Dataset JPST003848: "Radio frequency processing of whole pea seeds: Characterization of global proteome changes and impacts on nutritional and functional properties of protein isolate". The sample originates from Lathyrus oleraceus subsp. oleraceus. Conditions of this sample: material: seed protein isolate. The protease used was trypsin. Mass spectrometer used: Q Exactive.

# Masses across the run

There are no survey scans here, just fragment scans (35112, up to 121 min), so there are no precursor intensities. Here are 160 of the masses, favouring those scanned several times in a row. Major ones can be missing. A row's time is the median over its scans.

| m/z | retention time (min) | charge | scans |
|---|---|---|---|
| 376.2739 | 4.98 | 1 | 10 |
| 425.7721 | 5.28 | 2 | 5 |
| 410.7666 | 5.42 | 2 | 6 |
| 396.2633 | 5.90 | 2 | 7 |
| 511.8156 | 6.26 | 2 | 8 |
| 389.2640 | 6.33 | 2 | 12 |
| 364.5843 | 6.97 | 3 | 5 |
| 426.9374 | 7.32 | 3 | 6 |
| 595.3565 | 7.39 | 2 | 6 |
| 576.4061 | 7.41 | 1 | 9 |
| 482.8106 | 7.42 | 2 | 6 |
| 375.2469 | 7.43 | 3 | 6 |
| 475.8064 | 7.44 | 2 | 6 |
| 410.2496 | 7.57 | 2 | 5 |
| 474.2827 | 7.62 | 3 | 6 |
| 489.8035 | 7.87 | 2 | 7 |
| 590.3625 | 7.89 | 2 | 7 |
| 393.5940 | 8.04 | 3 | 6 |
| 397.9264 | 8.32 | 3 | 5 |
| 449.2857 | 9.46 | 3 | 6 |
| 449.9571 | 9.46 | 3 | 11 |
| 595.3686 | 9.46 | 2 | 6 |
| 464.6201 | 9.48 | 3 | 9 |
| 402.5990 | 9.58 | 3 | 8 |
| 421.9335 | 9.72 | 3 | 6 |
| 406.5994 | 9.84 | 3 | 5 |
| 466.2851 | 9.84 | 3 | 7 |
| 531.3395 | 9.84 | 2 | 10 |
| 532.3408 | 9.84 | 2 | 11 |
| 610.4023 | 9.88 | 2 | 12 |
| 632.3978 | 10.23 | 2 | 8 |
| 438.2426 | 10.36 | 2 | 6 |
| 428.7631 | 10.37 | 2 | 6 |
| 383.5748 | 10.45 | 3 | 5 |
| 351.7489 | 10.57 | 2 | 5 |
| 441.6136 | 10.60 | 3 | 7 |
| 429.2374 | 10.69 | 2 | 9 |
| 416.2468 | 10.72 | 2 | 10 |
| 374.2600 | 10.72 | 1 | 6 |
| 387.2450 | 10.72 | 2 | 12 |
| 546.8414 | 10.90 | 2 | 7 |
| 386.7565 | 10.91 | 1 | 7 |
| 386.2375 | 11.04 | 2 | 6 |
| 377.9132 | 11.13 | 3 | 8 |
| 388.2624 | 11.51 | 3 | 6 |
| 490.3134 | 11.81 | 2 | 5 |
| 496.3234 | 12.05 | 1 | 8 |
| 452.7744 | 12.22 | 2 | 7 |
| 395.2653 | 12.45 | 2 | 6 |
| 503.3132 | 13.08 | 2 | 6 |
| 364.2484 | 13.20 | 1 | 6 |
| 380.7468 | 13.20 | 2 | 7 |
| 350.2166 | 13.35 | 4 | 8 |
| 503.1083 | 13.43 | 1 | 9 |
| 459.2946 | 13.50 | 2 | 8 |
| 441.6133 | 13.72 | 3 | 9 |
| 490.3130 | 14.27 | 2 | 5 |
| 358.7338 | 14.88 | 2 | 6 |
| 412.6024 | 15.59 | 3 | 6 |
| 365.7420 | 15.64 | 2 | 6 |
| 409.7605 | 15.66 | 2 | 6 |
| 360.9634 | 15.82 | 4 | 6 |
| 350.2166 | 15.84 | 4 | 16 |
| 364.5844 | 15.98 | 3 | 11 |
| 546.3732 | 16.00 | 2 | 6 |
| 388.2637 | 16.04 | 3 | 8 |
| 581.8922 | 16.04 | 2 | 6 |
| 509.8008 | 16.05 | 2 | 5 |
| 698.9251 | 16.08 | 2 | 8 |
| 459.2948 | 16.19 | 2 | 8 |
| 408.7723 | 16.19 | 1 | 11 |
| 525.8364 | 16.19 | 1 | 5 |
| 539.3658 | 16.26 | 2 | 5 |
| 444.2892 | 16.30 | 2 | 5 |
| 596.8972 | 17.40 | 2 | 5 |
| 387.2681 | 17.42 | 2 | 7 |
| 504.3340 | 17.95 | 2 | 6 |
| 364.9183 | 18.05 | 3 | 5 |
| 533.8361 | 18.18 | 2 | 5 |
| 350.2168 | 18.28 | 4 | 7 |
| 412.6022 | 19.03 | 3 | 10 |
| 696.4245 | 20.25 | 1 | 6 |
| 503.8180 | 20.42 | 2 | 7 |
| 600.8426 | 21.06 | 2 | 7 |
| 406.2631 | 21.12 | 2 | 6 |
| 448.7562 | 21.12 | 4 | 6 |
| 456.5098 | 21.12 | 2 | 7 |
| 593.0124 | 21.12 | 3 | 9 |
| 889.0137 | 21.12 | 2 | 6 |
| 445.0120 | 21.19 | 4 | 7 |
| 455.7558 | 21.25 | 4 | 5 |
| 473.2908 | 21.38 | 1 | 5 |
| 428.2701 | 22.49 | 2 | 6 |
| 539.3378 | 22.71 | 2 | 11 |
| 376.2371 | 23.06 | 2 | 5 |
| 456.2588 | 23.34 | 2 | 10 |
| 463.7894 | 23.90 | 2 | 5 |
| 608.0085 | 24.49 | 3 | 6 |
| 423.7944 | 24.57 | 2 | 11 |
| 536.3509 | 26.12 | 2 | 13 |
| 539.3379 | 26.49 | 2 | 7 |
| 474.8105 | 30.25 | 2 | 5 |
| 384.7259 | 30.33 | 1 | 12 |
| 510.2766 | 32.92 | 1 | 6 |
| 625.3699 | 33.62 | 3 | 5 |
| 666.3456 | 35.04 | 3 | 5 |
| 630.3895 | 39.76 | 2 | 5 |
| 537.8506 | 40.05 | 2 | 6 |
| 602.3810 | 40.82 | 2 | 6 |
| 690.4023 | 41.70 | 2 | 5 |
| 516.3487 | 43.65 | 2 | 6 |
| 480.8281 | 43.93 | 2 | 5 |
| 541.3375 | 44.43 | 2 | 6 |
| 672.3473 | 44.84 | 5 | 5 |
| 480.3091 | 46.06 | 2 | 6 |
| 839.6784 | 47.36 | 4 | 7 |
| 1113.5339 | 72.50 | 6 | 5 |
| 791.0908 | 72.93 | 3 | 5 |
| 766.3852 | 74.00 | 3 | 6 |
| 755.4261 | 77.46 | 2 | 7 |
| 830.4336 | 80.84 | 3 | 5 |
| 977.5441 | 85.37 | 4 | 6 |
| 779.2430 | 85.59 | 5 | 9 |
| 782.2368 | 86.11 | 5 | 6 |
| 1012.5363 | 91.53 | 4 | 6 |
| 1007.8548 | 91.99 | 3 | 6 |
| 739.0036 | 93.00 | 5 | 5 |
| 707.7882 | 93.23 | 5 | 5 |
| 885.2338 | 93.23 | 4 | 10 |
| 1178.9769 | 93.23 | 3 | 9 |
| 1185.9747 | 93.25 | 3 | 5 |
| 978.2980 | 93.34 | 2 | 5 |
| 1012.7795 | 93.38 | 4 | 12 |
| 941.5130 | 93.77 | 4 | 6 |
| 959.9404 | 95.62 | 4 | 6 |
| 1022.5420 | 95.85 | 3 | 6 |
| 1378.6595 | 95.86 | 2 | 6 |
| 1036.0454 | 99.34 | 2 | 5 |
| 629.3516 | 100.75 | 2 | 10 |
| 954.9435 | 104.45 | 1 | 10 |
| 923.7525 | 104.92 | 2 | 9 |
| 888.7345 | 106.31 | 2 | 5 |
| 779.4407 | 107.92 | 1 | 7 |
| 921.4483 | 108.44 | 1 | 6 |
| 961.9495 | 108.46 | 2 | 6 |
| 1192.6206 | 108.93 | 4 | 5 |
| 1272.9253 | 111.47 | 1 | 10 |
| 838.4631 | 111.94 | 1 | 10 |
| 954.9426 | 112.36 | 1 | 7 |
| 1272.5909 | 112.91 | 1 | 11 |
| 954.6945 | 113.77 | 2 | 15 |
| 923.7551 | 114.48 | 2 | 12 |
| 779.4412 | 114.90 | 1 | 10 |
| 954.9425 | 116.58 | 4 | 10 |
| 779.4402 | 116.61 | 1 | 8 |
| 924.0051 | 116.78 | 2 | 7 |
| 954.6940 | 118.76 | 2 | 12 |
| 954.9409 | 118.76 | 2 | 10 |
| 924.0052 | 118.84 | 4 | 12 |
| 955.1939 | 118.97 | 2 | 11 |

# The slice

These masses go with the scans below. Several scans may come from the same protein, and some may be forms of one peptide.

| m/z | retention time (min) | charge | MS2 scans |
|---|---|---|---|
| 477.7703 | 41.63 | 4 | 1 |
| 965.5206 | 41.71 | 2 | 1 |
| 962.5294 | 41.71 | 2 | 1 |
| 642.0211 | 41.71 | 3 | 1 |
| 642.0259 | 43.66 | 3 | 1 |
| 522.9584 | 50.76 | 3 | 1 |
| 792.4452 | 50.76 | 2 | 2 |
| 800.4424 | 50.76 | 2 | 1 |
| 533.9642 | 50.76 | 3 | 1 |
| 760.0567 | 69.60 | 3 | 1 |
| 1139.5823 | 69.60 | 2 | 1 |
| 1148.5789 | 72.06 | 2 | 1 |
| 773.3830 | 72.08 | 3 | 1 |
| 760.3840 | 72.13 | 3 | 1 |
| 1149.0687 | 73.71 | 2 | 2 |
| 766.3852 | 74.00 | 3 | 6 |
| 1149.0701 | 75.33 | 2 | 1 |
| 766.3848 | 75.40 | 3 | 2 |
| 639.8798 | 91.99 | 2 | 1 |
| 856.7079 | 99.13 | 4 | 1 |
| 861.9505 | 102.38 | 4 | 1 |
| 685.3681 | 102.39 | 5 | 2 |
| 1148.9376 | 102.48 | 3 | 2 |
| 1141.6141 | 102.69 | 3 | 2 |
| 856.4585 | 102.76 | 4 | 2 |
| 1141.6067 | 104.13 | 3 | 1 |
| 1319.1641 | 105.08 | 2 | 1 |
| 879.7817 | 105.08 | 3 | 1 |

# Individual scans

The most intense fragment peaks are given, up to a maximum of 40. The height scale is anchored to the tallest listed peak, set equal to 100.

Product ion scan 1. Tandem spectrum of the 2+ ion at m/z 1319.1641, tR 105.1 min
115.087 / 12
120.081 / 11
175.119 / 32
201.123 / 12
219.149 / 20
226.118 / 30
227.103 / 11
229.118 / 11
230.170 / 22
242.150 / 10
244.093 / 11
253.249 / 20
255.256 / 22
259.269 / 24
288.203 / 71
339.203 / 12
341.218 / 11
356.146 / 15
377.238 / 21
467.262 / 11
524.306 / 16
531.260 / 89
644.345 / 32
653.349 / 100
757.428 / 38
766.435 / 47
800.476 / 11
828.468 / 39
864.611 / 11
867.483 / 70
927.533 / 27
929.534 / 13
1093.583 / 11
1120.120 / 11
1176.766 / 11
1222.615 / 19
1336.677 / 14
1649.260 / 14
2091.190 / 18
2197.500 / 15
Peak assignments: 653.349 [b3], 867.483 [b5], 766.435 [b4], 230.170 [tag ion], 377.238 [b1], 1222.615 [b8], 524.306 [b2], 356.146 [internal PEE], 1336.677 [b9], 339.203 [internal PQL], 467.262 [internal PQLQ], 1093.583 [b7], 120.081 [immonium F]
Sequence: [+229.1629]-FFEITPEENPQLQDLDIFVN - 0.90
From: a variant or close relative of Vicilin (P13918)

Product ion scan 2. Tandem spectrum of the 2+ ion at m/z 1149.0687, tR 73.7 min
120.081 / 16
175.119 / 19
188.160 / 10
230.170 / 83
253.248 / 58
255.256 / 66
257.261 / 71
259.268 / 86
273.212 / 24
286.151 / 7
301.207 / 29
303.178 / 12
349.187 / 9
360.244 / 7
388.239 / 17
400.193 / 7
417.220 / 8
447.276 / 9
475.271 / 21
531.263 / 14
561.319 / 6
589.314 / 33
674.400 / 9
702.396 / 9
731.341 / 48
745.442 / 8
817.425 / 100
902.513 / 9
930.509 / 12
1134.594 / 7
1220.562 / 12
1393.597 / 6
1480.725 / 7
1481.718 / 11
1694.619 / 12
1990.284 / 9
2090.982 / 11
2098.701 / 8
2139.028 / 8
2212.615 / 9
Peak assignments: 817.425 [b6], 230.170 [tag ion], 731.341 [y6], 589.314 [b4], 301.207 [b1], 273.212 [a1], 475.271 [b3], 175.119 [y1], 388.239 [b2], 120.081 [immonium F], 531.263 [y4], 303.178 [y2], 930.509 [b7], 1220.562 [y11], 1481.718 [y13 iso1], 447.276 [a3], 674.400 [a5], 902.513 [a7], 702.396 [b5], 417.220 [y3], 1134.594 [b9], 286.151 [y2-NH3], 360.244 [a2], 400.193 [y3-NH3], 1480.725 [y13], 561.319 [a4]
Sequence: [+229.1629]-ASSNLDLFGFGIN[+0.9840]AENNQR - 0.98
From: a variant or close relative of Vicilin (P13918)

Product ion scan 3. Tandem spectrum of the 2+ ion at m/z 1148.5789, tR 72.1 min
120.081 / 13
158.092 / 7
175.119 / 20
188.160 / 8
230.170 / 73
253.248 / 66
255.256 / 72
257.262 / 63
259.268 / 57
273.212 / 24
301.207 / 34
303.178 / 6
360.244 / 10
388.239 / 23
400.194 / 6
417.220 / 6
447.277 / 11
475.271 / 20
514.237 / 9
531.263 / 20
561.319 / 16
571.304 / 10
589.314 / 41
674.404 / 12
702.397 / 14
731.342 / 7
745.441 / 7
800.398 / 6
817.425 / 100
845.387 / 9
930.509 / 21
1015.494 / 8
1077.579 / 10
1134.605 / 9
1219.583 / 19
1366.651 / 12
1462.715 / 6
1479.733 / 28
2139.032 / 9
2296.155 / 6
Compared with scan 2, this peptide measures about 0.98 Da lighter. Recurring here: that scan's b6, b7, b9, y1, y2, y3, y4 and y6. Moved by the same mass: that scan's y11 to 1219.583, y13 to 1479.733.
Peak assignments: 817.425 [b6], 230.170 [tag ion], 589.314 [b4], 301.207 [b1], 1479.733 [y13], 273.212 [a1], 388.239 [b2], 930.509 [b7], 475.271 [b3], 531.263 [y4], 175.119 [y1], 1219.583 [y11], 561.319 [a4], 702.397 [b5], 120.081 [immonium F], 1366.651 [y12], 674.404 [a5], 447.277 [a3], 1077.579 [b8], 360.244 [a2], 571.304 [b4-H2O], 845.387 [y7], 514.237 [y4-NH3], 1134.605 [b9], 1015.494 [y9], 731.342 [y6], 158.092 [y1-NH3], 2296.155 [precursor], 400.194 [y3-NH3], 417.220 [y3], 800.398 [b6-NH3], 1462.715 [y13-NH3], 303.178 [y2]
Sequence: [+229.1629]-ASSNLDLFGFGINAENNQR - 0.99
From: a variant or close relative of Vicilin (P13918)

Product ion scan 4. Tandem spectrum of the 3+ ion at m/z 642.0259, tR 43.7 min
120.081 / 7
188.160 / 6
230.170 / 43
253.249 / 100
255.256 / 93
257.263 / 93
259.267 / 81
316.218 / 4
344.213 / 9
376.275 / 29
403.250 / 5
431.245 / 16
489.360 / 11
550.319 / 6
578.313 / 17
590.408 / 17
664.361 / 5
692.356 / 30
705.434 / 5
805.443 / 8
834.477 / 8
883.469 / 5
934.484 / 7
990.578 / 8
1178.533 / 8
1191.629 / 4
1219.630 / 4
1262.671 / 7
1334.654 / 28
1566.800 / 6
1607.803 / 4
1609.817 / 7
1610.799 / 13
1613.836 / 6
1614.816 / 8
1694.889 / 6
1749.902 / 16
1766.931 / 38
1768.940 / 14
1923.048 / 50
Peak assignments: 230.170 [tag ion], 692.356 [b4], 376.275 [y1], 1334.654 [b9], 590.408 [y3], 578.313 [b3], 431.245 [b2], 489.360 [y2], 344.213 [b1], 990.578 [y6], 805.443 [b5], 834.477 [y5], 120.081 [immonium F], 934.484 [b6], 550.319 [a3], 664.361 [a4], 705.434 [y4], 403.250 [a2], 1191.629 [a8], 1219.630 [b8], 316.218 [a1]
Sequence: [+229.1629]-NSFNLEREDTIK[+229.1629] - 0.99
From: a variant or close relative of Vicilin (P13918)

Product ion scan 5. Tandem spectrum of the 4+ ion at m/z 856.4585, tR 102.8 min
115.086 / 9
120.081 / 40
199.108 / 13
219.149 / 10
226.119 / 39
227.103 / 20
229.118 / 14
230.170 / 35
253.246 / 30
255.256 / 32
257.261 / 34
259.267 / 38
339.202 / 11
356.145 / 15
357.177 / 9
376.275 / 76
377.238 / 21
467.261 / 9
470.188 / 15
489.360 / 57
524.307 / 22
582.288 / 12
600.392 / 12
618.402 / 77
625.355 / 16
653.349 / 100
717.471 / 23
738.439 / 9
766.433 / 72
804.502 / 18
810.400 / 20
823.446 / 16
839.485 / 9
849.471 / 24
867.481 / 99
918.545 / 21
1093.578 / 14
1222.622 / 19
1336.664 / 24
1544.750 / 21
Compared with scan 1, this peptide measures about 785.49 Da heavier. The peaks in common include that scan's b1, b2, b3, b4, b5, b7, b8 and b9.
Peak assignments: 653.349 [b3], 867.481 [b5], 618.402 [y3], 376.275 [y1], 766.433 [b4], 489.360 [y2], 120.081 [immonium F], 226.119 [internal PQ], 230.170 [tag ion], 1336.664 [b9], 849.471 [b5-H2O], 717.471 [y4], 524.307 [b2], 377.238 [b1], 1544.750 [b11-NH3], 918.545 [y6], 227.103 [internal PE], 1222.622 [b8], 804.502 [y5], 625.355 [a3], 356.145 [internal PEE], 470.188 [internal PEEN], 1093.578 [b7], 229.118 [internal DL], 199.108 [internal TP], 600.392 [y3-H2O], 582.288 [internal PQLQD], 339.202 [internal PQL], 839.485 [a5], 738.439 [a4], 467.261 [internal PQLQ], 357.177 [internal LQD]
Sequence: [+229.1629]-FFEITPEENPQLQDLDIFVNSVEIK[+229.1629] - 0.99
From: a variant or close relative of Vicilin (P13918)

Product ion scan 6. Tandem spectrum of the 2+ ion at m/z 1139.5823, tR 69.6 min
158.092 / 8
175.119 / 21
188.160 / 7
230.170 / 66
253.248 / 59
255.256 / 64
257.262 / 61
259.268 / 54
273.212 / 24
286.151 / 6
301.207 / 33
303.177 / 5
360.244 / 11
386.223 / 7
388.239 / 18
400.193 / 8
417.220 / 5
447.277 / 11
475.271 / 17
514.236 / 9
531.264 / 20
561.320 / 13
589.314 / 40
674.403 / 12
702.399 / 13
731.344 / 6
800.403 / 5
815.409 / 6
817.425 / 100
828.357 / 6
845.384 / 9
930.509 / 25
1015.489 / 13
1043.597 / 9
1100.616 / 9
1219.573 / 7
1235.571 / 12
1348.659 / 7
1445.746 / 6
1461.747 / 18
Peak assignments: none made
Sequence: no reliable match

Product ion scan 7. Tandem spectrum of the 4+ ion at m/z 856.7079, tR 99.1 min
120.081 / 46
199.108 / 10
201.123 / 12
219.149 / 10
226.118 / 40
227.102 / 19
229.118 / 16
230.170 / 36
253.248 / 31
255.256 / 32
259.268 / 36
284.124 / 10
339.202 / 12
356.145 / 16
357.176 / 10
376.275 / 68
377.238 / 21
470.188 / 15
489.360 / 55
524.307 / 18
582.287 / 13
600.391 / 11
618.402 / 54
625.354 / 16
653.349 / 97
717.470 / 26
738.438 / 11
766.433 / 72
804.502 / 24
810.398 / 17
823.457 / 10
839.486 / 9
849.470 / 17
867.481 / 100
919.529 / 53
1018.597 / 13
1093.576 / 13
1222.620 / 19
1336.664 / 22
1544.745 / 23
Relative to scan 5, the neutral mass is about 1.00 Da heavier. The peaks in common include that scan's b7, b8, b9, y1, y2, y3, y4 and y5. Moved by the same mass: scan 5's y6 to 919.529.
Peak assignments: 867.481 [b5], 653.349 [b3], 766.433 [b4], 376.275 [y1], 489.360 [y2], 618.402 [y3], 919.529 [y6], 120.081 [immonium F], 226.118 [internal PQ], 230.170 [tag ion], 717.470 [y4], 804.502 [y5], 1544.745 [b11-NH3], 1336.664 [b9], 377.238 [b1], 227.102 [internal PE], 1222.620 [b8], 524.307 [b2], 849.470 [b5-H2O], 356.145 [internal PEE], 625.354 [a3], 229.118 [internal DL], 470.188 [internal PEEN], 1018.597 [y7], 582.287 [internal PQLQD], 1093.576 [b7], 201.123 [internal DL-CO], 339.202 [internal PQL], 600.391 [y3-H2O], 738.438 [a4], 199.108 [internal TP], 357.176 [internal LQD], 839.486 [a5]
Sequence: [+229.1629]-FFEITPEENPQLQDLDIFVN[+0.9840]SVEIK[+229.1629] - 0.99
From: a variant or close relative of Vicilin (P13918)

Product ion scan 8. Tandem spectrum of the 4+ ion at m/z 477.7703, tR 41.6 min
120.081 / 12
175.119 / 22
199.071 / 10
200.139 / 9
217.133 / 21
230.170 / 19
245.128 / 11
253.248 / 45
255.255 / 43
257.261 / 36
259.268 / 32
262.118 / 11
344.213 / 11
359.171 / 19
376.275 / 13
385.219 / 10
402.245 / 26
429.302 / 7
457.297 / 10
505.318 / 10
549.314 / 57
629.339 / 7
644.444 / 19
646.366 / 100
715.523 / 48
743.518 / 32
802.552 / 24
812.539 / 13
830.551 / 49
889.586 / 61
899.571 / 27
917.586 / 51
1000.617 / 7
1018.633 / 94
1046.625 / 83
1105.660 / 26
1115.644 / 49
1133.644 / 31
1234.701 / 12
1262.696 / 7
Peak assignments: 646.366 [y5], 1018.633 [a6], 1046.625 [b6], 889.586 [a5], 549.314 [y4], 917.586 [b5], 830.551 [b4], 1115.644 [b7-H2O], 715.523 [a3], 743.518 [b3], 899.571 [b5-H2O], 402.245 [y3], 802.552 [a4], 175.119 [y1], 217.133 [internal PF-CO], 230.170 [tag ion], 359.171 [internal PFN], 644.444 [b2], 812.539 [b4-H2O], 120.081 [immonium F], 1234.701 [a8], 245.128 [internal PF], 262.118 [internal FN], 385.219 [y3-NH3], 629.339 [y5-NH3], 1262.696 [b8]
Sequence: [+229.1629]-K[+229.1629]GVSSESEPFNLR - 0.99
From: a variant or close relative of Vicilin (P13918)

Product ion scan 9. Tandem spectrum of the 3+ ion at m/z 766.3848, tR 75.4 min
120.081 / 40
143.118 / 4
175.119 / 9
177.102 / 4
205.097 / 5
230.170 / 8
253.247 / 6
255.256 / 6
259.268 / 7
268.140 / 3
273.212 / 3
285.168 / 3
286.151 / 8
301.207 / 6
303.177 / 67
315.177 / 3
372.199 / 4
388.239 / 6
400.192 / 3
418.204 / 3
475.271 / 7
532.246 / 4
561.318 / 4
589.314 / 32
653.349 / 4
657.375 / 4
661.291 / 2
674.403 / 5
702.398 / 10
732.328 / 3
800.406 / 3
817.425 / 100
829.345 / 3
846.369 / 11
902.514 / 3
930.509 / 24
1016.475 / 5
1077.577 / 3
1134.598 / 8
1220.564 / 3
Same neutral mass as scan 2, in a different charge state, but 2 min later. A modification may sit on another residue here, which would move the fragments between the two sites. Recurring here: that scan's b4, b5, b6, b7, b9, y1, y2 and y11.
Peak assignments: 817.425 [b6], 303.177 [y2], 120.081 [immonium F], 589.314 [b4], 930.509 [b7], 846.369 [y7], 702.398 [b5], 175.119 [y1], 1134.598 [b9], 286.151 [y2-NH3], 230.170 [tag ion], 475.271 [b3], 301.207 [b1], 388.239 [b2], 1016.475 [y9], 674.403 [a5], 205.097 [internal FG], 532.246 [y4], 177.102 [internal FG-CO], 561.318 [a4], 285.168 [y2-H2O], 732.328 [y6], 1077.577 [b8], 1220.564 [y11], 829.345 [y7-NH3], 400.192 [y3-H2O], 418.204 [y3], 273.212 [a1], 902.514 [a7], 800.406 [b6-NH3], 661.291 [y5]
Sequence: [+229.1629]-ASSNLDLFGFGINAENN[+0.9840]QR - 0.99
From: a variant or close relative of Vicilin (P13918)

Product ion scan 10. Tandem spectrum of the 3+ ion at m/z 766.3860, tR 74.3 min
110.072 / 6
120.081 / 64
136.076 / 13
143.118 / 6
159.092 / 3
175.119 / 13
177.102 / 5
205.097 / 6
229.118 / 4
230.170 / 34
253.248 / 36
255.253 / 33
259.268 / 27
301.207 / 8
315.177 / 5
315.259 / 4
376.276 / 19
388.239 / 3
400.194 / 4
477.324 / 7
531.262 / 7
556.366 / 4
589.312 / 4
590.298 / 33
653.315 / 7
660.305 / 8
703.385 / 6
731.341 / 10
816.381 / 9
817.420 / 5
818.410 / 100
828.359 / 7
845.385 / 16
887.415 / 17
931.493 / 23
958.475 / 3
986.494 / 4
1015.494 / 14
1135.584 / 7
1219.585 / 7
Same precursor as scan 9. A modification may sit on another residue here, which would move the fragments between the two sites. Shared peaks include scan 9's b1, b2 and y1.
Peak assignments: 818.410 [b6], 120.081 [immonium F], 230.170 [tag ion], 590.298 [b4], 931.493 [b7], 845.385 [y7], 1015.494 [y9], 175.119 [y1], 731.341 [y6], 301.207 [b1], 660.305 [y5], 1219.585 [y11], 828.359 [y7-NH3], 531.262 [y4], 1135.584 [b9], 703.385 [b5], 205.097 [internal FG], 177.102 [internal FG-CO], 229.118 [internal N[+0.9840]L], 400.194 [y3-NH3], 388.239 [b2], 958.475 [y8]
Sequence: [+229.1629]-ASSN[+0.9840]LDLFGFGINAENNQR - 0.95
From: a variant or close relative of Vicilin (P13918)

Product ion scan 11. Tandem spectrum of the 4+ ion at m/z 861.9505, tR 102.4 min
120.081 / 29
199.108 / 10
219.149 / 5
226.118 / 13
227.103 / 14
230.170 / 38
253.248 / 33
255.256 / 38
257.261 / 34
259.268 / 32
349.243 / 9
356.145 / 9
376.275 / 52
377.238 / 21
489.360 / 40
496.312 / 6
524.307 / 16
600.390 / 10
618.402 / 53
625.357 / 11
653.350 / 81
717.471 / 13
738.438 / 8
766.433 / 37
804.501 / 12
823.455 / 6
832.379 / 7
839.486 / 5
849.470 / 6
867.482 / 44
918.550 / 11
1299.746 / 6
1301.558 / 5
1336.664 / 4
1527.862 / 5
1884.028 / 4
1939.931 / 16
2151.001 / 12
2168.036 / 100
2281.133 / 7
Relative to scan 5, the neutral mass is about 21.97 Da heavier. Shared peaks include that scan's b5, b9, y1, y2, y3, y4, y5 and y6.
Peak assignments: 2168.036 [b16], 653.350 [b3], 618.402 [y3], 376.275 [y1], 867.482 [b5], 489.360 [y2], 230.170 [tag ion], 766.433 [b4], 120.081 [immonium F], 377.238 [b1], 524.307 [b2], 1939.931 [b14], 227.103 [internal PE], 226.118 [internal PQ], 717.471 [y4], 2151.001 [b16-NH3], 804.501 [y5], 625.357 [a3], 918.550 [y6], 600.390 [y3-H2O], 199.108 [internal TP], 349.243 [a1], 356.145 [internal PEE], 738.438 [a4], 2281.133 [b17], 849.470 [b5-H2O], 496.312 [a2], 839.486 [a5], 1336.664 [b9], 1884.028 [y14]
Sequence: [+229.1629]-FFEITPEENPQLQDLDIFVNSVEIK[+229.1629] and a sodium ion in place of a proton (+21.982 Da), position not fixed by the fragments - 0.90
From: a variant or close relative of Vicilin (P13918)

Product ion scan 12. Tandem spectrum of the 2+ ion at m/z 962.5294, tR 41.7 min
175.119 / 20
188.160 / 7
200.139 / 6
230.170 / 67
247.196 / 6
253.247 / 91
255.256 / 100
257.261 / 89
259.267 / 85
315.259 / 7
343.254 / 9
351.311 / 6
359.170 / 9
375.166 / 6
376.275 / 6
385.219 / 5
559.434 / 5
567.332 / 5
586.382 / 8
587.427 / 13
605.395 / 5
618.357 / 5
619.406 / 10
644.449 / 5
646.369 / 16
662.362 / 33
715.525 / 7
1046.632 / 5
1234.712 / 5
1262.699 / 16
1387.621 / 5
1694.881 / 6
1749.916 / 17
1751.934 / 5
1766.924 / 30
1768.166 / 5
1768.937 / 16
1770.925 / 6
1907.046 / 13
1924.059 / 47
Compared with scan 8, the neutral mass is about 15.99 Da heavier. Shared peaks include scan 8's b2, b6, b8 and y1. Shifted by that mass: that scan's y5 to 662.362.
Peak assignments: 230.170 [tag ion], 1924.059 [precursor], 662.362 [y5], 175.119 [y1], 1262.699 [b8], 587.427 [b1], 715.525 [a3], 385.219 [y3-NH3], 644.449 [b2], 559.434 [a1], 1046.632 [b6], 567.332 [b7^2+]
Sequence: [+229.1629]-K[+229.1629]GVSSESEP[+15.9949]FNLR - 0.75
From: a variant or close relative of Vicilin (P13918), if the peptide is right

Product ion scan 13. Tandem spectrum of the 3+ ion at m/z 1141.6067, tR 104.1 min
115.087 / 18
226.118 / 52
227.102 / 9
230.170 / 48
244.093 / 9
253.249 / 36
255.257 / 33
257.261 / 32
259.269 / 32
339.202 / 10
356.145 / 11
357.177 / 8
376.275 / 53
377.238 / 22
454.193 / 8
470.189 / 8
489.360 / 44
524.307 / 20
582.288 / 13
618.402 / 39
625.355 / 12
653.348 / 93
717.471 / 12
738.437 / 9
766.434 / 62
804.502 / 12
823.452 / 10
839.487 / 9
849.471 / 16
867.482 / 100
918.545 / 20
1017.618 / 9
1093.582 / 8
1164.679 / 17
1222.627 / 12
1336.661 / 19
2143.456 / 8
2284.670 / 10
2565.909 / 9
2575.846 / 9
The same neutral mass as scan 5, at another charge. The peaks in common include that scan's b8, b9, y1, y2, y3, y4, y5 and y6.
Peak assignments: 867.482 [b5], 653.348 [b3], 766.434 [b4], 376.275 [y1], 226.118 [internal PQ], 230.170 [tag ion], 489.360 [y2], 618.402 [y3], 377.238 [b1], 918.545 [y6], 524.307 [b2], 1336.661 [b9], 1164.679 [y8], 849.471 [b5-H2O], 582.288 [internal PQLQD], 717.471 [y4], 625.355 [a3], 804.502 [y5], 1222.627 [b8], 356.145 [internal PEE], 339.202 [internal PQL], 244.093 [internal EN], 839.487 [a5], 738.437 [a4], 1017.618 [y7], 227.102 [internal PE], 357.177 [internal LQD], 470.189 [internal PEEN], 1093.582 [b7]
Sequence: [+229.1629]-FFEITPEENPQLQDLDIFVNSVEIK[+229.1629] - 0.99
From: a variant or close relative of Vicilin (P13918)

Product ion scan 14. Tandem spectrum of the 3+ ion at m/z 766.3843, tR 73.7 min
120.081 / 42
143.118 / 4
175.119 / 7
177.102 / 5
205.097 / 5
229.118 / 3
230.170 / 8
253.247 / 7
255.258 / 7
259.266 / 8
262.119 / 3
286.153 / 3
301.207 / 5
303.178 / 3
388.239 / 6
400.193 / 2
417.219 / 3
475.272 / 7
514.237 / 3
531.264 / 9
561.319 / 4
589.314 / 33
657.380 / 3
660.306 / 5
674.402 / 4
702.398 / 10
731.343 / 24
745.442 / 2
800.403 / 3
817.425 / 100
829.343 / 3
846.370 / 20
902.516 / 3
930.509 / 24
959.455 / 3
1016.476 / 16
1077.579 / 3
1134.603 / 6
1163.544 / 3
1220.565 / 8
Same precursor as scan 9, but 2 min earlier. A modification may sit on another residue here, which would move the fragments between the two sites. The peaks in common include that scan's b7, b8, b9, y1, y2, y7, y9 and y11.
Peak assignments: 817.425 [b6], 120.081 [immonium F], 589.314 [b4], 930.509 [b7], 731.343 [y6], 846.370 [y7], 1016.476 [y9], 702.398 [b5], 531.264 [y4], 1220.565 [y11], 230.170 [tag ion], 175.119 [y1], 475.272 [b3], 1134.603 [b9], 388.239 [b2], 301.207 [b1], 177.102 [internal FG-CO], 660.306 [y5], 205.097 [internal FG], 561.319 [a4], 674.402 [a5], 417.219 [y3], 514.237 [y4-NH3], 959.455 [y8], 1163.544 [y10], 829.343 [y7-NH3], 1077.579 [b8], 286.153 [y2-NH3], 229.118 [internal LD], 902.516 [a7], 303.178 [y2], 262.119 [internal GFG], 800.403 [b6-NH3], 400.193 [y3-NH3]
Sequence: [+229.1629]-ASSNLDLFGFGIN[+0.9840]AENNQR - 0.99
From: a variant or close relative of Vicilin (P13918)

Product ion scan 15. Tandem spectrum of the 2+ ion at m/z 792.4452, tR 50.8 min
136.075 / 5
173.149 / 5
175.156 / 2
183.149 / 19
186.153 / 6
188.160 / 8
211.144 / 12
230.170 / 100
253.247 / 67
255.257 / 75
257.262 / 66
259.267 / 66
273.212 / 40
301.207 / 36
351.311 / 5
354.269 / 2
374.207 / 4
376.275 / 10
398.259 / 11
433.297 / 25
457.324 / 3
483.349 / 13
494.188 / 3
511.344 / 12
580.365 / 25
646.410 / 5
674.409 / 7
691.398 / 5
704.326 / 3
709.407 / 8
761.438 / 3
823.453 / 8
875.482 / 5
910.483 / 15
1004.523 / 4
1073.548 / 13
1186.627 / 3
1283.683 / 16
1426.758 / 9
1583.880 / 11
Peak assignments: 230.170 [tag ion], 273.212 [a1], 301.207 [b1], 433.297 [y2], 580.365 [y3], 1283.683 [y9], 910.483 [y6], 1073.548 [y7], 483.349 [a3], 511.344 [b3], 1583.880 [precursor], 398.259 [b2], 376.275 [y1], 709.407 [y4], 823.453 [y5], 674.409 [b4], 646.410 [a4], 691.398 [y4-H2O], 136.075 [immonium Y], 875.482 [b6], 374.207 [internal PIY], 1004.523 [b7], 1186.627 [y8], 704.326 [internal PIYSNE], 761.438 [b5], 494.188 [internal YSNE]
Sequence: [+229.1629]-APIYSNEFGK[+229.1629] - 0.99
From: a variant or close relative of Vicilin (P13918)

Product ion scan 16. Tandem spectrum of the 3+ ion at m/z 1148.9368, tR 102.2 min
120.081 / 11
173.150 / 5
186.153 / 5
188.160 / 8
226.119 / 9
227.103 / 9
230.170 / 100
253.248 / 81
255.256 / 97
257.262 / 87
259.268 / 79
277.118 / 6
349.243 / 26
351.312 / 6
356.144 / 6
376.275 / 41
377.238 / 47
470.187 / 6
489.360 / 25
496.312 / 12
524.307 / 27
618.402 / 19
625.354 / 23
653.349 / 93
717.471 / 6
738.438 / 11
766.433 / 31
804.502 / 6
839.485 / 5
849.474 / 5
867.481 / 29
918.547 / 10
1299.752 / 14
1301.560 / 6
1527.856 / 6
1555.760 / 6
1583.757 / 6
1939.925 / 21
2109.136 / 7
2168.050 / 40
Same neutral mass as scan 11, in a different charge state and at about the same time. A modification may sit on another residue here, which would move the fragments between the two sites. Recurring here: scan 11's b5, b16, y1, y2, y3, y4, y5 and y6.
Peak assignments: 230.170 [tag ion], 653.349 [b3], 377.238 [b1], 376.275 [y1], 2168.050 [b16], 766.433 [b4], 867.481 [b5], 524.307 [b2], 349.243 [a1], 489.360 [y2], 625.354 [a3], 618.402 [y3], 496.312 [a2], 738.438 [a4], 120.081 [immonium F], 918.547 [y6], 226.119 [internal PQ], 227.103 [internal PE], 2109.136 [y16], 470.187 [internal PEEN], 804.502 [y5], 1527.856 [y11], 356.144 [internal PEE], 717.471 [y4], 277.118 [internal FE], 849.474 [b5-H2O], 839.485 [a5]
Sequence: [+229.1629]-FFEITPEENPQLQDLDIFVNSVEIK[+229.1629] plus a sodium ion in place of a proton (+21.982 Da), site not determined - 0.90
From: a variant or close relative of Vicilin (P13918)

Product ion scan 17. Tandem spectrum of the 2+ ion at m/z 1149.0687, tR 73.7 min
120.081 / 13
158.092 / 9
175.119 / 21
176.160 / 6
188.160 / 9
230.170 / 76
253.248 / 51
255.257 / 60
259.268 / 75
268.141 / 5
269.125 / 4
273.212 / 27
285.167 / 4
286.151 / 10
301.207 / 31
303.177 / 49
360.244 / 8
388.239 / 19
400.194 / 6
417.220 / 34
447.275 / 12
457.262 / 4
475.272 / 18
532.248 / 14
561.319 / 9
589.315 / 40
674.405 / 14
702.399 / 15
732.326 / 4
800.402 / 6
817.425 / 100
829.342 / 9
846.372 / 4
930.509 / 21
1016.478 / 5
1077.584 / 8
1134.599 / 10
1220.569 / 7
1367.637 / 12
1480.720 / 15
The same precursor as scan 2 and at about the same time. A modification may sit on another residue here, which would move the fragments between the two sites. Recurring here: that scan's b6, b7, b9, y1, y2, y3, y11 and y13.
Peak assignments: 817.425 [b6], 230.170 [tag ion], 303.177 [y2], 589.315 [b4], 417.220 [y3], 301.207 [b1], 273.212 [a1], 175.119 [y1], 930.509 [b7], 388.239 [b2], 475.272 [b3], 702.399 [b5], 1480.720 [y13], 532.248 [y4], 674.405 [a5], 120.081 [immonium F], 447.275 [a3], 1367.637 [y12], 1134.599 [b9], 286.151 [y2-NH3], 561.319 [a4], 158.092 [y1-NH3], 829.342 [y7-NH3], 1077.584 [b8], 360.244 [a2], 1220.569 [y11], 400.194 [y3-NH3], 800.402 [b6-NH3], 1016.478 [y9], 732.326 [y6], 846.372 [y7], 285.167 [y2-H2O], 457.262 [b3-H2O]
Sequence: [+229.1629]-ASSNLDLFGFGINAEN[+0.9840]NQR - 0.55; or [+229.1629]-ASSNLDLFGFGINAENN[+0.9840]QR - 0.45
Localization is not certain.
From: a variant or close relative of Vicilin (P13918)

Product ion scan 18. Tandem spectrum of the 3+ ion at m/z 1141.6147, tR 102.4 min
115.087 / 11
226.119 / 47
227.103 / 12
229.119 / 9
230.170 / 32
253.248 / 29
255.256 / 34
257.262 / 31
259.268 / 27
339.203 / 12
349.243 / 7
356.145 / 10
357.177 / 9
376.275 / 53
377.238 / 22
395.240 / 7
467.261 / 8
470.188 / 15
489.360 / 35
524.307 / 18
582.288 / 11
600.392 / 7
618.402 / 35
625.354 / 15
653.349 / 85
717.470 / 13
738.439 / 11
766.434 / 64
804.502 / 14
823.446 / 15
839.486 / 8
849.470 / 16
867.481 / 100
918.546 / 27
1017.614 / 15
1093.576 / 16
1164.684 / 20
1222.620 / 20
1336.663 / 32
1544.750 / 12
The same neutral mass as scan 5, at another charge and at about the same time. Shared peaks include scan 5's b8, b9, y1, y2, y3, y4, y5 and y6.
Peak assignments: 867.481 [b5], 653.349 [b3], 766.434 [b4], 376.275 [y1], 226.119 [internal PQ], 489.360 [y2], 618.402 [y3], 230.170 [tag ion], 1336.663 [b9], 918.546 [y6], 377.238 [b1], 1222.620 [b8], 1164.684 [y8], 524.307 [b2], 849.470 [b5-H2O], 1093.576 [b7], 470.188 [internal PEEN], 625.354 [a3], 1017.614 [y7], 804.502 [y5], 717.470 [y4], 227.103 [internal PE], 1544.750 [b11-NH3], 339.203 [internal PQL], 582.288 [internal PQLQD], 738.439 [a4], 356.145 [internal PEE], 229.119 [internal DL], 357.177 [internal LQD], 839.486 [a5], 467.261 [internal PQLQ], 349.243 [a1], 600.392 [y3-H2O]
Sequence: [+229.1629]-FFEITPEENPQLQDLDIFVNSVEIK[+229.1629] - 0.99
From: a variant or close relative of Vicilin (P13918)

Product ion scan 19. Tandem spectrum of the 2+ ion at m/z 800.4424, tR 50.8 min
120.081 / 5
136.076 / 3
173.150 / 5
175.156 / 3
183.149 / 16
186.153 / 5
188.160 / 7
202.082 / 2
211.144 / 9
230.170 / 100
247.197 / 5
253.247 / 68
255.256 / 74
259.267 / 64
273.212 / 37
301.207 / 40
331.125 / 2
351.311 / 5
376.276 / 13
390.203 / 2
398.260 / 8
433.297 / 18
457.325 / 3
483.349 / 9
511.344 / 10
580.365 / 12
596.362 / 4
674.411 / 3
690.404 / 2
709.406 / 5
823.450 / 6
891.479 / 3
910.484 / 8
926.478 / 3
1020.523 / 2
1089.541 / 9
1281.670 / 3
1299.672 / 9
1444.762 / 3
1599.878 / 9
Peak assignments: none made
Sequence: no reliable match

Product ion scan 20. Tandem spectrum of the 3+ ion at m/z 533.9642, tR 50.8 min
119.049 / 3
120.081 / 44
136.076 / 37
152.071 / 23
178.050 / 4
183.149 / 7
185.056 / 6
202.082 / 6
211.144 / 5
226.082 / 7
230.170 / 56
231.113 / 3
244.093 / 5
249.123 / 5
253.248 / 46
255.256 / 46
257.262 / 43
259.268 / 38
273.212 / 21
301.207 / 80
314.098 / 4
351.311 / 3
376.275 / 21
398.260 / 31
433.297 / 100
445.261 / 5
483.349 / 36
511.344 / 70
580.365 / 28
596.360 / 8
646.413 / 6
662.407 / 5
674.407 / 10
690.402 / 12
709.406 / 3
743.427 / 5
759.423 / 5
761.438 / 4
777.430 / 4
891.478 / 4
Peak assignments: none made
Sequence: unidentified

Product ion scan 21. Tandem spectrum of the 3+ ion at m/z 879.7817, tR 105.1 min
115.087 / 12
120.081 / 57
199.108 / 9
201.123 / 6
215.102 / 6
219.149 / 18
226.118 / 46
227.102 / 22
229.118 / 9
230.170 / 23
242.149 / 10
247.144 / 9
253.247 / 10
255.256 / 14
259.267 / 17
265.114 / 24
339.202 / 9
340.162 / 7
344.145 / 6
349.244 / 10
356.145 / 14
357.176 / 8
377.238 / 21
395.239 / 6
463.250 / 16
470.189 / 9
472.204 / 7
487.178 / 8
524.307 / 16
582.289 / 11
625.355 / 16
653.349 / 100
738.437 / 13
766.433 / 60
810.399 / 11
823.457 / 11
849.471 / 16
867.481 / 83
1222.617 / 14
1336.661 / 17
The same neutral mass as scan 1, at another charge and at about the same time. The peaks in common include that scan's b1, b2, b3, b4, b5, b8 and b9.
Peak assignments: 653.349 [b3], 867.481 [b5], 766.433 [b4], 120.081 [immonium F], 226.118 [internal PQ], 230.170 [tag ion], 227.102 [internal PE], 377.238 [b1], 219.149 [internal FV-CO], 1336.661 [b9], 524.307 [b2], 849.471 [b5-H2O], 625.355 [a3], 356.145 [internal PEE], 1222.617 [b8], 738.437 [a4], 582.289 [internal PQLQD], 242.149 [internal QL], 349.244 [a1], 247.144 [internal FV], 339.202 [internal PQL], 199.108 [internal TP], 470.189 [internal PEEN], 229.118 [internal DL], 357.176 [internal LQD], 340.162 [internal NPQ], 472.204 [internal QDLD], 201.123 [internal DL-CO], 344.145 [internal DLD], 215.102 [y2-NH3]
Sequence: [+229.1629]-FFEITPEENPQLQDLDIFVN - 0.90
From: a variant or close relative of Vicilin (P13918)

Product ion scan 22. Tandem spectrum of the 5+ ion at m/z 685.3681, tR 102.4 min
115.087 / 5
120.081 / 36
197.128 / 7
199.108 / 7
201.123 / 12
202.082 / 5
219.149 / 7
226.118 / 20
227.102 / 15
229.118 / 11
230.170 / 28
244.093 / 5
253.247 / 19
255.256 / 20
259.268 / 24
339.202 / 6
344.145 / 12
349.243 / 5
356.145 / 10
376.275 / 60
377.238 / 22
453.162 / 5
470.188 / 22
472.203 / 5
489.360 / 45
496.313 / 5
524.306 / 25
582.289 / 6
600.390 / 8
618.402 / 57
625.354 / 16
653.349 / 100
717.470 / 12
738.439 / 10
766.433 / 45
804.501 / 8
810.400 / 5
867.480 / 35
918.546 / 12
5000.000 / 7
The same neutral mass as scan 5, at another charge and at about the same time. The peaks in common include that scan's b4, b5, y1, y2, y3, y4, y5 and y6.
Peak assignments: 653.349 [b3], 376.275 [y1], 618.402 [y3], 766.433 [b4], 489.360 [y2], 120.081 [immonium F], 867.480 [b5], 230.170 [tag ion], 524.306 [b2], 377.238 [b1], 470.188 [internal PEEN], 226.118 [internal PQ], 625.354 [a3], 227.102 [internal PE], 918.546 [y6], 201.123 [internal DL-CO], 344.145 [internal DLD], 717.470 [y4], 229.118 [internal DL], 356.145 [internal PEE], 738.439 [a4], 804.501 [y5], 600.390 [y3-H2O], 199.108 [internal TP], 339.202 [internal PQL], 582.289 [internal PQLQD], 472.203 [internal QDLD], 202.082 [internal NS], 496.313 [a2], 349.243 [a1], 244.093 [internal EN]
Sequence: [+229.1629]-FFEITPEENPQLQDLDIFVNSVEIK[+229.1629] - 0.90
From: a variant or close relative of Vicilin (P13918)

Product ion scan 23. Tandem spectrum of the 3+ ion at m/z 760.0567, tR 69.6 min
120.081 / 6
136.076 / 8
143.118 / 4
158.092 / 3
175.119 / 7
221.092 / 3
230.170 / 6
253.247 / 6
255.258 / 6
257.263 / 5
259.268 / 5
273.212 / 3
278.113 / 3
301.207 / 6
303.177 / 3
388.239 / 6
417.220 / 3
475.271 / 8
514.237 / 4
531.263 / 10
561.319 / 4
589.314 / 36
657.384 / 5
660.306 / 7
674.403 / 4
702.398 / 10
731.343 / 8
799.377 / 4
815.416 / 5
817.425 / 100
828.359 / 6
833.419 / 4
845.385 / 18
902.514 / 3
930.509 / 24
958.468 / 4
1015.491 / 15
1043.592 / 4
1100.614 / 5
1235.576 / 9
Peak assignments: none made
Sequence: unidentified

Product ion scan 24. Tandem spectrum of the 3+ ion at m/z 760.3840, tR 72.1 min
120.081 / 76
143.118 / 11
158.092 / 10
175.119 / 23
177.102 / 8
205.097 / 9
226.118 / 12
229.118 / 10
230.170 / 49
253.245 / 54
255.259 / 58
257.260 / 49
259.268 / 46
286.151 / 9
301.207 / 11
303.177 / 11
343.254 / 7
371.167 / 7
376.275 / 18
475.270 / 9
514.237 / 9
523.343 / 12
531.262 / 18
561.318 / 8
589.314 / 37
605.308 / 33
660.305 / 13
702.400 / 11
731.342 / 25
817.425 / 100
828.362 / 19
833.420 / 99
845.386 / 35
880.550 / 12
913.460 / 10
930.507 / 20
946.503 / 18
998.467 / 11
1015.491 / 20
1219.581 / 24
Peak assignments: none made
Sequence: unidentified

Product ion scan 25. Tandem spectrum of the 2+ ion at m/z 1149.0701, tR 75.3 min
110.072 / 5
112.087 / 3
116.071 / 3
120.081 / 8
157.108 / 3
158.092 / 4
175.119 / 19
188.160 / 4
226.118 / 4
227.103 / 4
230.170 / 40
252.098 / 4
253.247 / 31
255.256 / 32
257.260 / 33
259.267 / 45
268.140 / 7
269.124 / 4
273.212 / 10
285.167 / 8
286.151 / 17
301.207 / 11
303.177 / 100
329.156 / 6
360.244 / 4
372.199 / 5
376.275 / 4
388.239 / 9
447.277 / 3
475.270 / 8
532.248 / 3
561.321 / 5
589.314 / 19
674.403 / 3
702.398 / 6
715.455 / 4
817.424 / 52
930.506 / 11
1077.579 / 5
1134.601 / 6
Same precursor as scan 2, but 2 min later. A modification may sit on another residue here, which would move the fragments between the two sites. Recurring here: scan 2's b3, b4, b5, b6, b7, b9, y1 and y2.
Peak assignments: 303.177 [y2], 817.424 [b6], 230.170 [tag ion], 589.314 [b4], 175.119 [y1], 286.151 [y2-NH3], 301.207 [b1], 930.506 [b7], 273.212 [a1], 388.239 [b2], 285.167 [y2-H2O], 120.081 [immonium F], 475.270 [b3], 1134.601 [b9], 702.398 [b5], 561.321 [a4], 1077.579 [b8], 158.092 [y1-NH3], 360.244 [a2], 157.108 [y1-H2O], 674.403 [a5], 532.248 [y4], 447.277 [a3], 112.087 [immonium R-NH3]
Sequence: [+229.1629]-ASSNLDLFGFGINAENN[+0.9840]QR - 0.99
From: a variant or close relative of Vicilin (P13918)

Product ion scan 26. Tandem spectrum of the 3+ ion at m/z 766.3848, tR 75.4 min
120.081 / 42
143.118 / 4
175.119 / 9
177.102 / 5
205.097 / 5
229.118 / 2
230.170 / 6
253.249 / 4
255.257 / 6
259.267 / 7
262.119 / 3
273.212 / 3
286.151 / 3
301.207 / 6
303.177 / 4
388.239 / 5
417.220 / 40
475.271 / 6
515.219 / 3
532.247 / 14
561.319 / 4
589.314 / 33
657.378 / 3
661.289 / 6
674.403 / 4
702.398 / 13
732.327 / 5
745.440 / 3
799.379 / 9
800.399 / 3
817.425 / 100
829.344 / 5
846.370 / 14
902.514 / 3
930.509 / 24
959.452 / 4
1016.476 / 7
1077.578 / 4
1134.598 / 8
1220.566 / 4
The same precursor as scan 9 and at about the same time. A modification may sit on another residue here, which would move the fragments between the two sites. Shared peaks include scan 9's y1, y2, y4, y5, y6, y7, y9 and y11.
Peak assignments: 817.425 [b6], 120.081 [immonium F], 417.220 [y3], 589.314 [b4], 930.509 [b7], 846.370 [y7], 532.247 [y4], 702.398 [b5], 175.119 [y1], 1134.598 [b9], 1016.476 [y9], 475.271 [b3], 301.207 [b1], 661.289 [y5], 230.170 [tag ion], 732.327 [y6], 388.239 [b2], 177.102 [internal FG-CO], 829.344 [y7-NH3], 205.097 [internal FG], 1220.566 [y11], 1077.578 [b8], 561.319 [a4], 303.177 [y2], 674.403 [a5], 959.452 [y8], 286.151 [y2-NH3], 515.219 [y4-NH3], 262.119 [internal GFG], 800.399 [b6-NH3], 902.514 [a7], 273.212 [a1], 229.118 [internal LD]
Sequence: [+229.1629]-ASSNLDLFGFGINAEN[+0.9840]NQR - 0.95
From: a variant or close relative of Vicilin (P13918)

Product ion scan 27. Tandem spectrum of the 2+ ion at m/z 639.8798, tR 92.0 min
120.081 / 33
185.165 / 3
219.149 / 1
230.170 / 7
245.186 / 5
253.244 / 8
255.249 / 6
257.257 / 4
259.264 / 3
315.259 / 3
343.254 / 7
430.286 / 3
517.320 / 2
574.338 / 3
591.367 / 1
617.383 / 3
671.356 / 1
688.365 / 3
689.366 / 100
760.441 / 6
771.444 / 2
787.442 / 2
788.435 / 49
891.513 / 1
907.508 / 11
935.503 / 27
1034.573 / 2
Peak assignments: 689.366 [b5], 788.435 [b6], 120.081 [immonium F], 935.503 [b7], 907.508 [a7], 343.254 [b1], 230.170 [tag ion], 760.441 [a6], 245.186 [y2], 430.286 [b2], 574.338 [b4], 315.259 [a1], 517.320 [b3], 1034.573 [b8], 671.356 [b5-H2O]
Sequence: [+229.1629]-LSSGDVFVIL - 0.99
From: a variant or close relative of Vicilin (P13918)

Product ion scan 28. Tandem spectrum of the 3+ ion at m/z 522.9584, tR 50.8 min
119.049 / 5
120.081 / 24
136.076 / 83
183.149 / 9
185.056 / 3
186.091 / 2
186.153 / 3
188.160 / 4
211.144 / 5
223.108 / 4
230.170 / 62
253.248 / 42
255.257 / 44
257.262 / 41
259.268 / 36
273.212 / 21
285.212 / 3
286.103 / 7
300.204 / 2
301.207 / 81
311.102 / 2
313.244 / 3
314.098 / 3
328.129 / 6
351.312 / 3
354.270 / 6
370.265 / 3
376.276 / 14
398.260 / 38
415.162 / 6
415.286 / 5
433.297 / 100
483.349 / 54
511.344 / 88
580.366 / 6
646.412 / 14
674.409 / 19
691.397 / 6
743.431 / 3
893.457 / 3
Relative to scan 15, this peptide measures about 17.02 Da lighter. Recurring here: that scan's b1, b2, b3, b4, y1, y2 and y3. Shifted by that mass: scan 15's y6 to 893.457.
Peak assignments: 433.297 [y2], 511.344 [b3], 136.076 [immonium Y], 301.207 [b1], 230.170 [tag ion], 483.349 [a3], 398.260 [b2], 120.081 [immonium F], 273.212 [a1], 674.409 [b4], 646.412 [a4], 376.276 [y1], 183.149 [internal PI-CO], 691.397 [y4-H2O], 580.366 [y3], 211.144 [internal PI], 415.286 [y2-H2O], 370.265 [a2], 893.457 [y6], 314.098 [internal SN[-17.0265]E], 185.056 [internal SN[-17.0265]], 743.431 [b5-H2O]
Sequence: [+229.1629]-APIYSN[-17.0265]EFGK[+229.1629] - 0.75
From: a variant or close relative of Vicilin (P13918), if the peptide is right

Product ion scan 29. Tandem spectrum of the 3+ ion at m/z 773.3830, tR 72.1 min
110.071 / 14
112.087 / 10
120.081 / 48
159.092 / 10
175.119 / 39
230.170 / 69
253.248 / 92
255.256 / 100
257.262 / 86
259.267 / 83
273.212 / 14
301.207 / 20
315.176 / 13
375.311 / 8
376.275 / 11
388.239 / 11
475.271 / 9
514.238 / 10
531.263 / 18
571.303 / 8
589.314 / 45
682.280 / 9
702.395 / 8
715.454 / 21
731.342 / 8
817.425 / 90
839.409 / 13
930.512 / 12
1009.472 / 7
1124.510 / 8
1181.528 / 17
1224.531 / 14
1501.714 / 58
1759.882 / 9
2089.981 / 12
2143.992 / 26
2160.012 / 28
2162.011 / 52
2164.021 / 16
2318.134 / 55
Peak assignments: none made
Sequence: unknown

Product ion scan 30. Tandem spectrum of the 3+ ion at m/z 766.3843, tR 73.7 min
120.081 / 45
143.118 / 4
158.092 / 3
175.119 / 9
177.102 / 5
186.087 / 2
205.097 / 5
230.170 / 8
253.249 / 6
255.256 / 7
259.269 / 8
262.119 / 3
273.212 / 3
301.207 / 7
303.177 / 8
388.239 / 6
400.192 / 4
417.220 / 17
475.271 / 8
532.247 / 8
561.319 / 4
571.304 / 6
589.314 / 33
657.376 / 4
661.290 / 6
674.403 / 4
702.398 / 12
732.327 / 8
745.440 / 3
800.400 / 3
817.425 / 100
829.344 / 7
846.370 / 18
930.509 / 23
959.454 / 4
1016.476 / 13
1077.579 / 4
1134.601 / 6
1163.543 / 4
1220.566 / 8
Same precursor as scan 14 and at about the same time. A modification may sit on another residue here, which would move the fragments between the two sites. The peaks in common include scan 14's y1, y2, y3, y7, y8, y9, y10 and y11.
Peak assignments: 817.425 [b6], 120.081 [immonium F], 589.314 [b4], 930.509 [b7], 846.370 [y7], 417.220 [y3], 1016.476 [y9], 702.398 [b5], 175.119 [y1], 230.170 [tag ion], 303.177 [y2], 1220.566 [y11], 532.247 [y4], 732.327 [y6], 475.271 [b3], 829.344 [y7-NH3], 301.207 [b1], 388.239 [b2], 661.290 [y5], 1134.601 [b9], 571.304 [b4-H2O], 205.097 [internal FG], 177.102 [internal FG-CO], 959.454 [y8], 674.403 [a5], 561.319 [a4], 1077.579 [b8], 1163.543 [y10], 400.192 [y3-NH3], 158.092 [y1-NH3], 800.400 [b6-NH3], 262.119 [internal GFG], 273.212 [a1], 186.087 [internal NA]
Sequence: [+229.1629]-ASSNLDLFGFGINAEN[+0.9840]NQR - 0.99
From: a variant or close relative of Vicilin (P13918)

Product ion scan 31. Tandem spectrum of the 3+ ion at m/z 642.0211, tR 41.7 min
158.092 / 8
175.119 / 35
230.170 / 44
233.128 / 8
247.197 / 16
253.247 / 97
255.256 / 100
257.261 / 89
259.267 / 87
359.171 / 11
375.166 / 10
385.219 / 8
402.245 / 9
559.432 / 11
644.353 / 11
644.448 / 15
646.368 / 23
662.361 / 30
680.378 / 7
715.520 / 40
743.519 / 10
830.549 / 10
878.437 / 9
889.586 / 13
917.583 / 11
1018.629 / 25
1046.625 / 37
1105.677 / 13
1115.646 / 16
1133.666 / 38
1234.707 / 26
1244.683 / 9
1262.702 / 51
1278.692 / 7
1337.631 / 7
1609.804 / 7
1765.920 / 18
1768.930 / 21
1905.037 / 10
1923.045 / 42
Against scan 8, this peptide measures about 15.99 Da heavier. Recurring here: that scan's b2, b3, b4, b5, b6, b8, y1 and y3. Shifted by that mass: that scan's y5 to 662.361.
Peak assignments: 1262.702 [b8], 230.170 [tag ion], 715.520 [a3], 1133.666 [b7], 1046.625 [b6], 175.119 [y1], 662.361 [y5], 1234.707 [a8], 1018.629 [a6], 1115.646 [b7-H2O], 644.448 [b2], 889.586 [a5], 559.432 [a1], 917.583 [b5], 830.549 [b4], 375.166 [internal P[+15.9949]FN], 743.519 [b3], 1244.683 [b8-H2O], 402.245 [y3], 878.437 [y7], 385.219 [y3-NH3], 158.092 [y1-NH3], 1337.631 [y12]
Sequence: [+229.1629]-K[+229.1629]GVSSESEP[+15.9949]FNLR - 0.70
From: a variant or close relative of Vicilin (P13918), if the peptide is right

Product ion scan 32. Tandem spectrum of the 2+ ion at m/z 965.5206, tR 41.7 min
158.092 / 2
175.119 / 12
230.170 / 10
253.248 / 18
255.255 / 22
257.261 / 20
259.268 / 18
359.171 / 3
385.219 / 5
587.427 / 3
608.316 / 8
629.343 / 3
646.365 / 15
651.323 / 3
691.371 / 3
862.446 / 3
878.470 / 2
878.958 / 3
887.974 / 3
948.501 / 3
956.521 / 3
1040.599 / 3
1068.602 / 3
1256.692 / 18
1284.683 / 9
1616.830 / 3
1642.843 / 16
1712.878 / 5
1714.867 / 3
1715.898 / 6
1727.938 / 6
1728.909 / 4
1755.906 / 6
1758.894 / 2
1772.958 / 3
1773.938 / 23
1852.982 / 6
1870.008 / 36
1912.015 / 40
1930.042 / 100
Against scan 8, the neutral mass is about 21.97 Da heavier. Shared peaks include scan 8's y1 and y5. Moved by the same mass: scan 8's b6 to 1068.602, b8 to 1284.683.
Peak assignments: 1930.042 [precursor], 1256.692 [a8], 1642.843 [b11], 646.365 [y5], 175.119 [y1], 230.170 [tag ion], 1284.683 [b8], 1727.938 [a12], 1755.906 [b12], 385.219 [y3-NH3], 587.427 [b1], 629.343 [y5-NH3], 956.521 [precursor-H2O^2+], 691.371 [b9^2+], 1068.602 [b6], 862.446 [y7], 878.470 [b12^2+], 158.092 [y1-NH3]
Sequence: [+229.1629]-K[+229.1629]GVSSESEPFNLR with a sodium ion in place of a proton (+21.982 Da); the site is not settled - 0.90
From: a variant or close relative of Vicilin (P13918)

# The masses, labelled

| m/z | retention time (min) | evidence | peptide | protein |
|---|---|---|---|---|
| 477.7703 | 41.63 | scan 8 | [+229.1629]-K[+229.1629]GVSSESEPFNLR | a variant or close relative of Vicilin (P13918) |
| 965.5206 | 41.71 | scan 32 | [+229.1629]-K[+229.1629]GVSSESEPFNLR with a sodium ion in place of a proton (+21.982 Da) (unlocalised) | a variant or close relative of Vicilin (P13918) |
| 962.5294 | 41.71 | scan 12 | [+229.1629]-K[+229.1629]GVSSESEP[+15.9949]FNLR (uncertain) | a variant or close relative of Vicilin (P13918), if the peptide is right |
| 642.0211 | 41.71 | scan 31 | [+229.1629]-K[+229.1629]GVSSESEP[+15.9949]FNLR (uncertain) | a variant or close relative of Vicilin (P13918), if the peptide is right |
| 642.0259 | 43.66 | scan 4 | [+229.1629]-NSFNLEREDTIK[+229.1629] | a variant or close relative of Vicilin (P13918) |
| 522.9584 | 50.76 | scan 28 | [+229.1629]-APIYSN[-17.0265]EFGK[+229.1629] (uncertain) | a variant or close relative of Vicilin (P13918), if the peptide is right |
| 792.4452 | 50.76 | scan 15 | [+229.1629]-APIYSNEFGK[+229.1629] | a variant or close relative of Vicilin (P13918) |
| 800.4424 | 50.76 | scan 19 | unknown | - |
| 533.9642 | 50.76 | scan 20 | unknown | - |
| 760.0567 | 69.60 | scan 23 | unknown | - |
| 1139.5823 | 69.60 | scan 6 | unknown | - |
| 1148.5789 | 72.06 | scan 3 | [+229.1629]-ASSNLDLFGFGINAENNQR | a variant or close relative of Vicilin (P13918) |
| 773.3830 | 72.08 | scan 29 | unknown | - |
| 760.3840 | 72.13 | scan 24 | unknown | - |
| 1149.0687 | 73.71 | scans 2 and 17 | [+229.1629]-ASSNLDLFGFGIN[+0.9840]AENNQR | a variant or close relative of Vicilin (P13918) |
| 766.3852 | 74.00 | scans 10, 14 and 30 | [+229.1629]-ASSNLDLFGFGIN[+0.9840]AENNQR | a variant or close relative of Vicilin (P13918) |
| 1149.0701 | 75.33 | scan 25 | [+229.1629]-ASSNLDLFGFGINAENN[+0.9840]QR | a variant or close relative of Vicilin (P13918) |
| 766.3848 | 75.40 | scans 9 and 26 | [+229.1629]-ASSNLDLFGFGINAENN[+0.9840]QR | a variant or close relative of Vicilin (P13918) |
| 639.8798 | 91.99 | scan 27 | [+229.1629]-LSSGDVFVIL | a variant or close relative of Vicilin (P13918) |
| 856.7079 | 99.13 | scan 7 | [+229.1629]-FFEITPEENPQLQDLDIFVN[+0.9840]SVEIK[+229.1629] | a variant or close relative of Vicilin (P13918) |
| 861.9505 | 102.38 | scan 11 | [+229.1629]-FFEITPEENPQLQDLDIFVNSVEIK[+229.1629], carrying a sodium ion in place of a proton (+21.982 Da) at an undetermined site | a variant or close relative of Vicilin (P13918) |
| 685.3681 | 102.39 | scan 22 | [+229.1629]-FFEITPEENPQLQDLDIFVNSVEIK[+229.1629] | a variant or close relative of Vicilin (P13918) |
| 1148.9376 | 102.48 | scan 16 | [+229.1629]-FFEITPEENPQLQDLDIFVNSVEIK[+229.1629] plus a sodium ion in place of a proton (+21.982 Da), site not determined | a variant or close relative of Vicilin (P13918) |
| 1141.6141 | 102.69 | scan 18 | [+229.1629]-FFEITPEENPQLQDLDIFVNSVEIK[+229.1629] | a variant or close relative of Vicilin (P13918) |
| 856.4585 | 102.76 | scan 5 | [+229.1629]-FFEITPEENPQLQDLDIFVNSVEIK[+229.1629] | a variant or close relative of Vicilin (P13918) |
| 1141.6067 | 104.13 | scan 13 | [+229.1629]-FFEITPEENPQLQDLDIFVNSVEIK[+229.1629] | a variant or close relative of Vicilin (P13918) |
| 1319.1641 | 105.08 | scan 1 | [+229.1629]-FFEITPEENPQLQDLDIFVN | a variant or close relative of Vicilin (P13918) |
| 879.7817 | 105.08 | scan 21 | [+229.1629]-FFEITPEENPQLQDLDIFVN | a variant or close relative of Vicilin (P13918) |

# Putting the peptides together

- Scans 1, 2, 3, 4, 5, 7, 8, 9, 10, 11, 13, 14, 15, 16, 17, 18, 21, 22, 25, 26, 27, 30 and 32: 7 peptides of Vicilin (P13918) or of its close relatives. Scans 12, 28 and 31 may belong here too.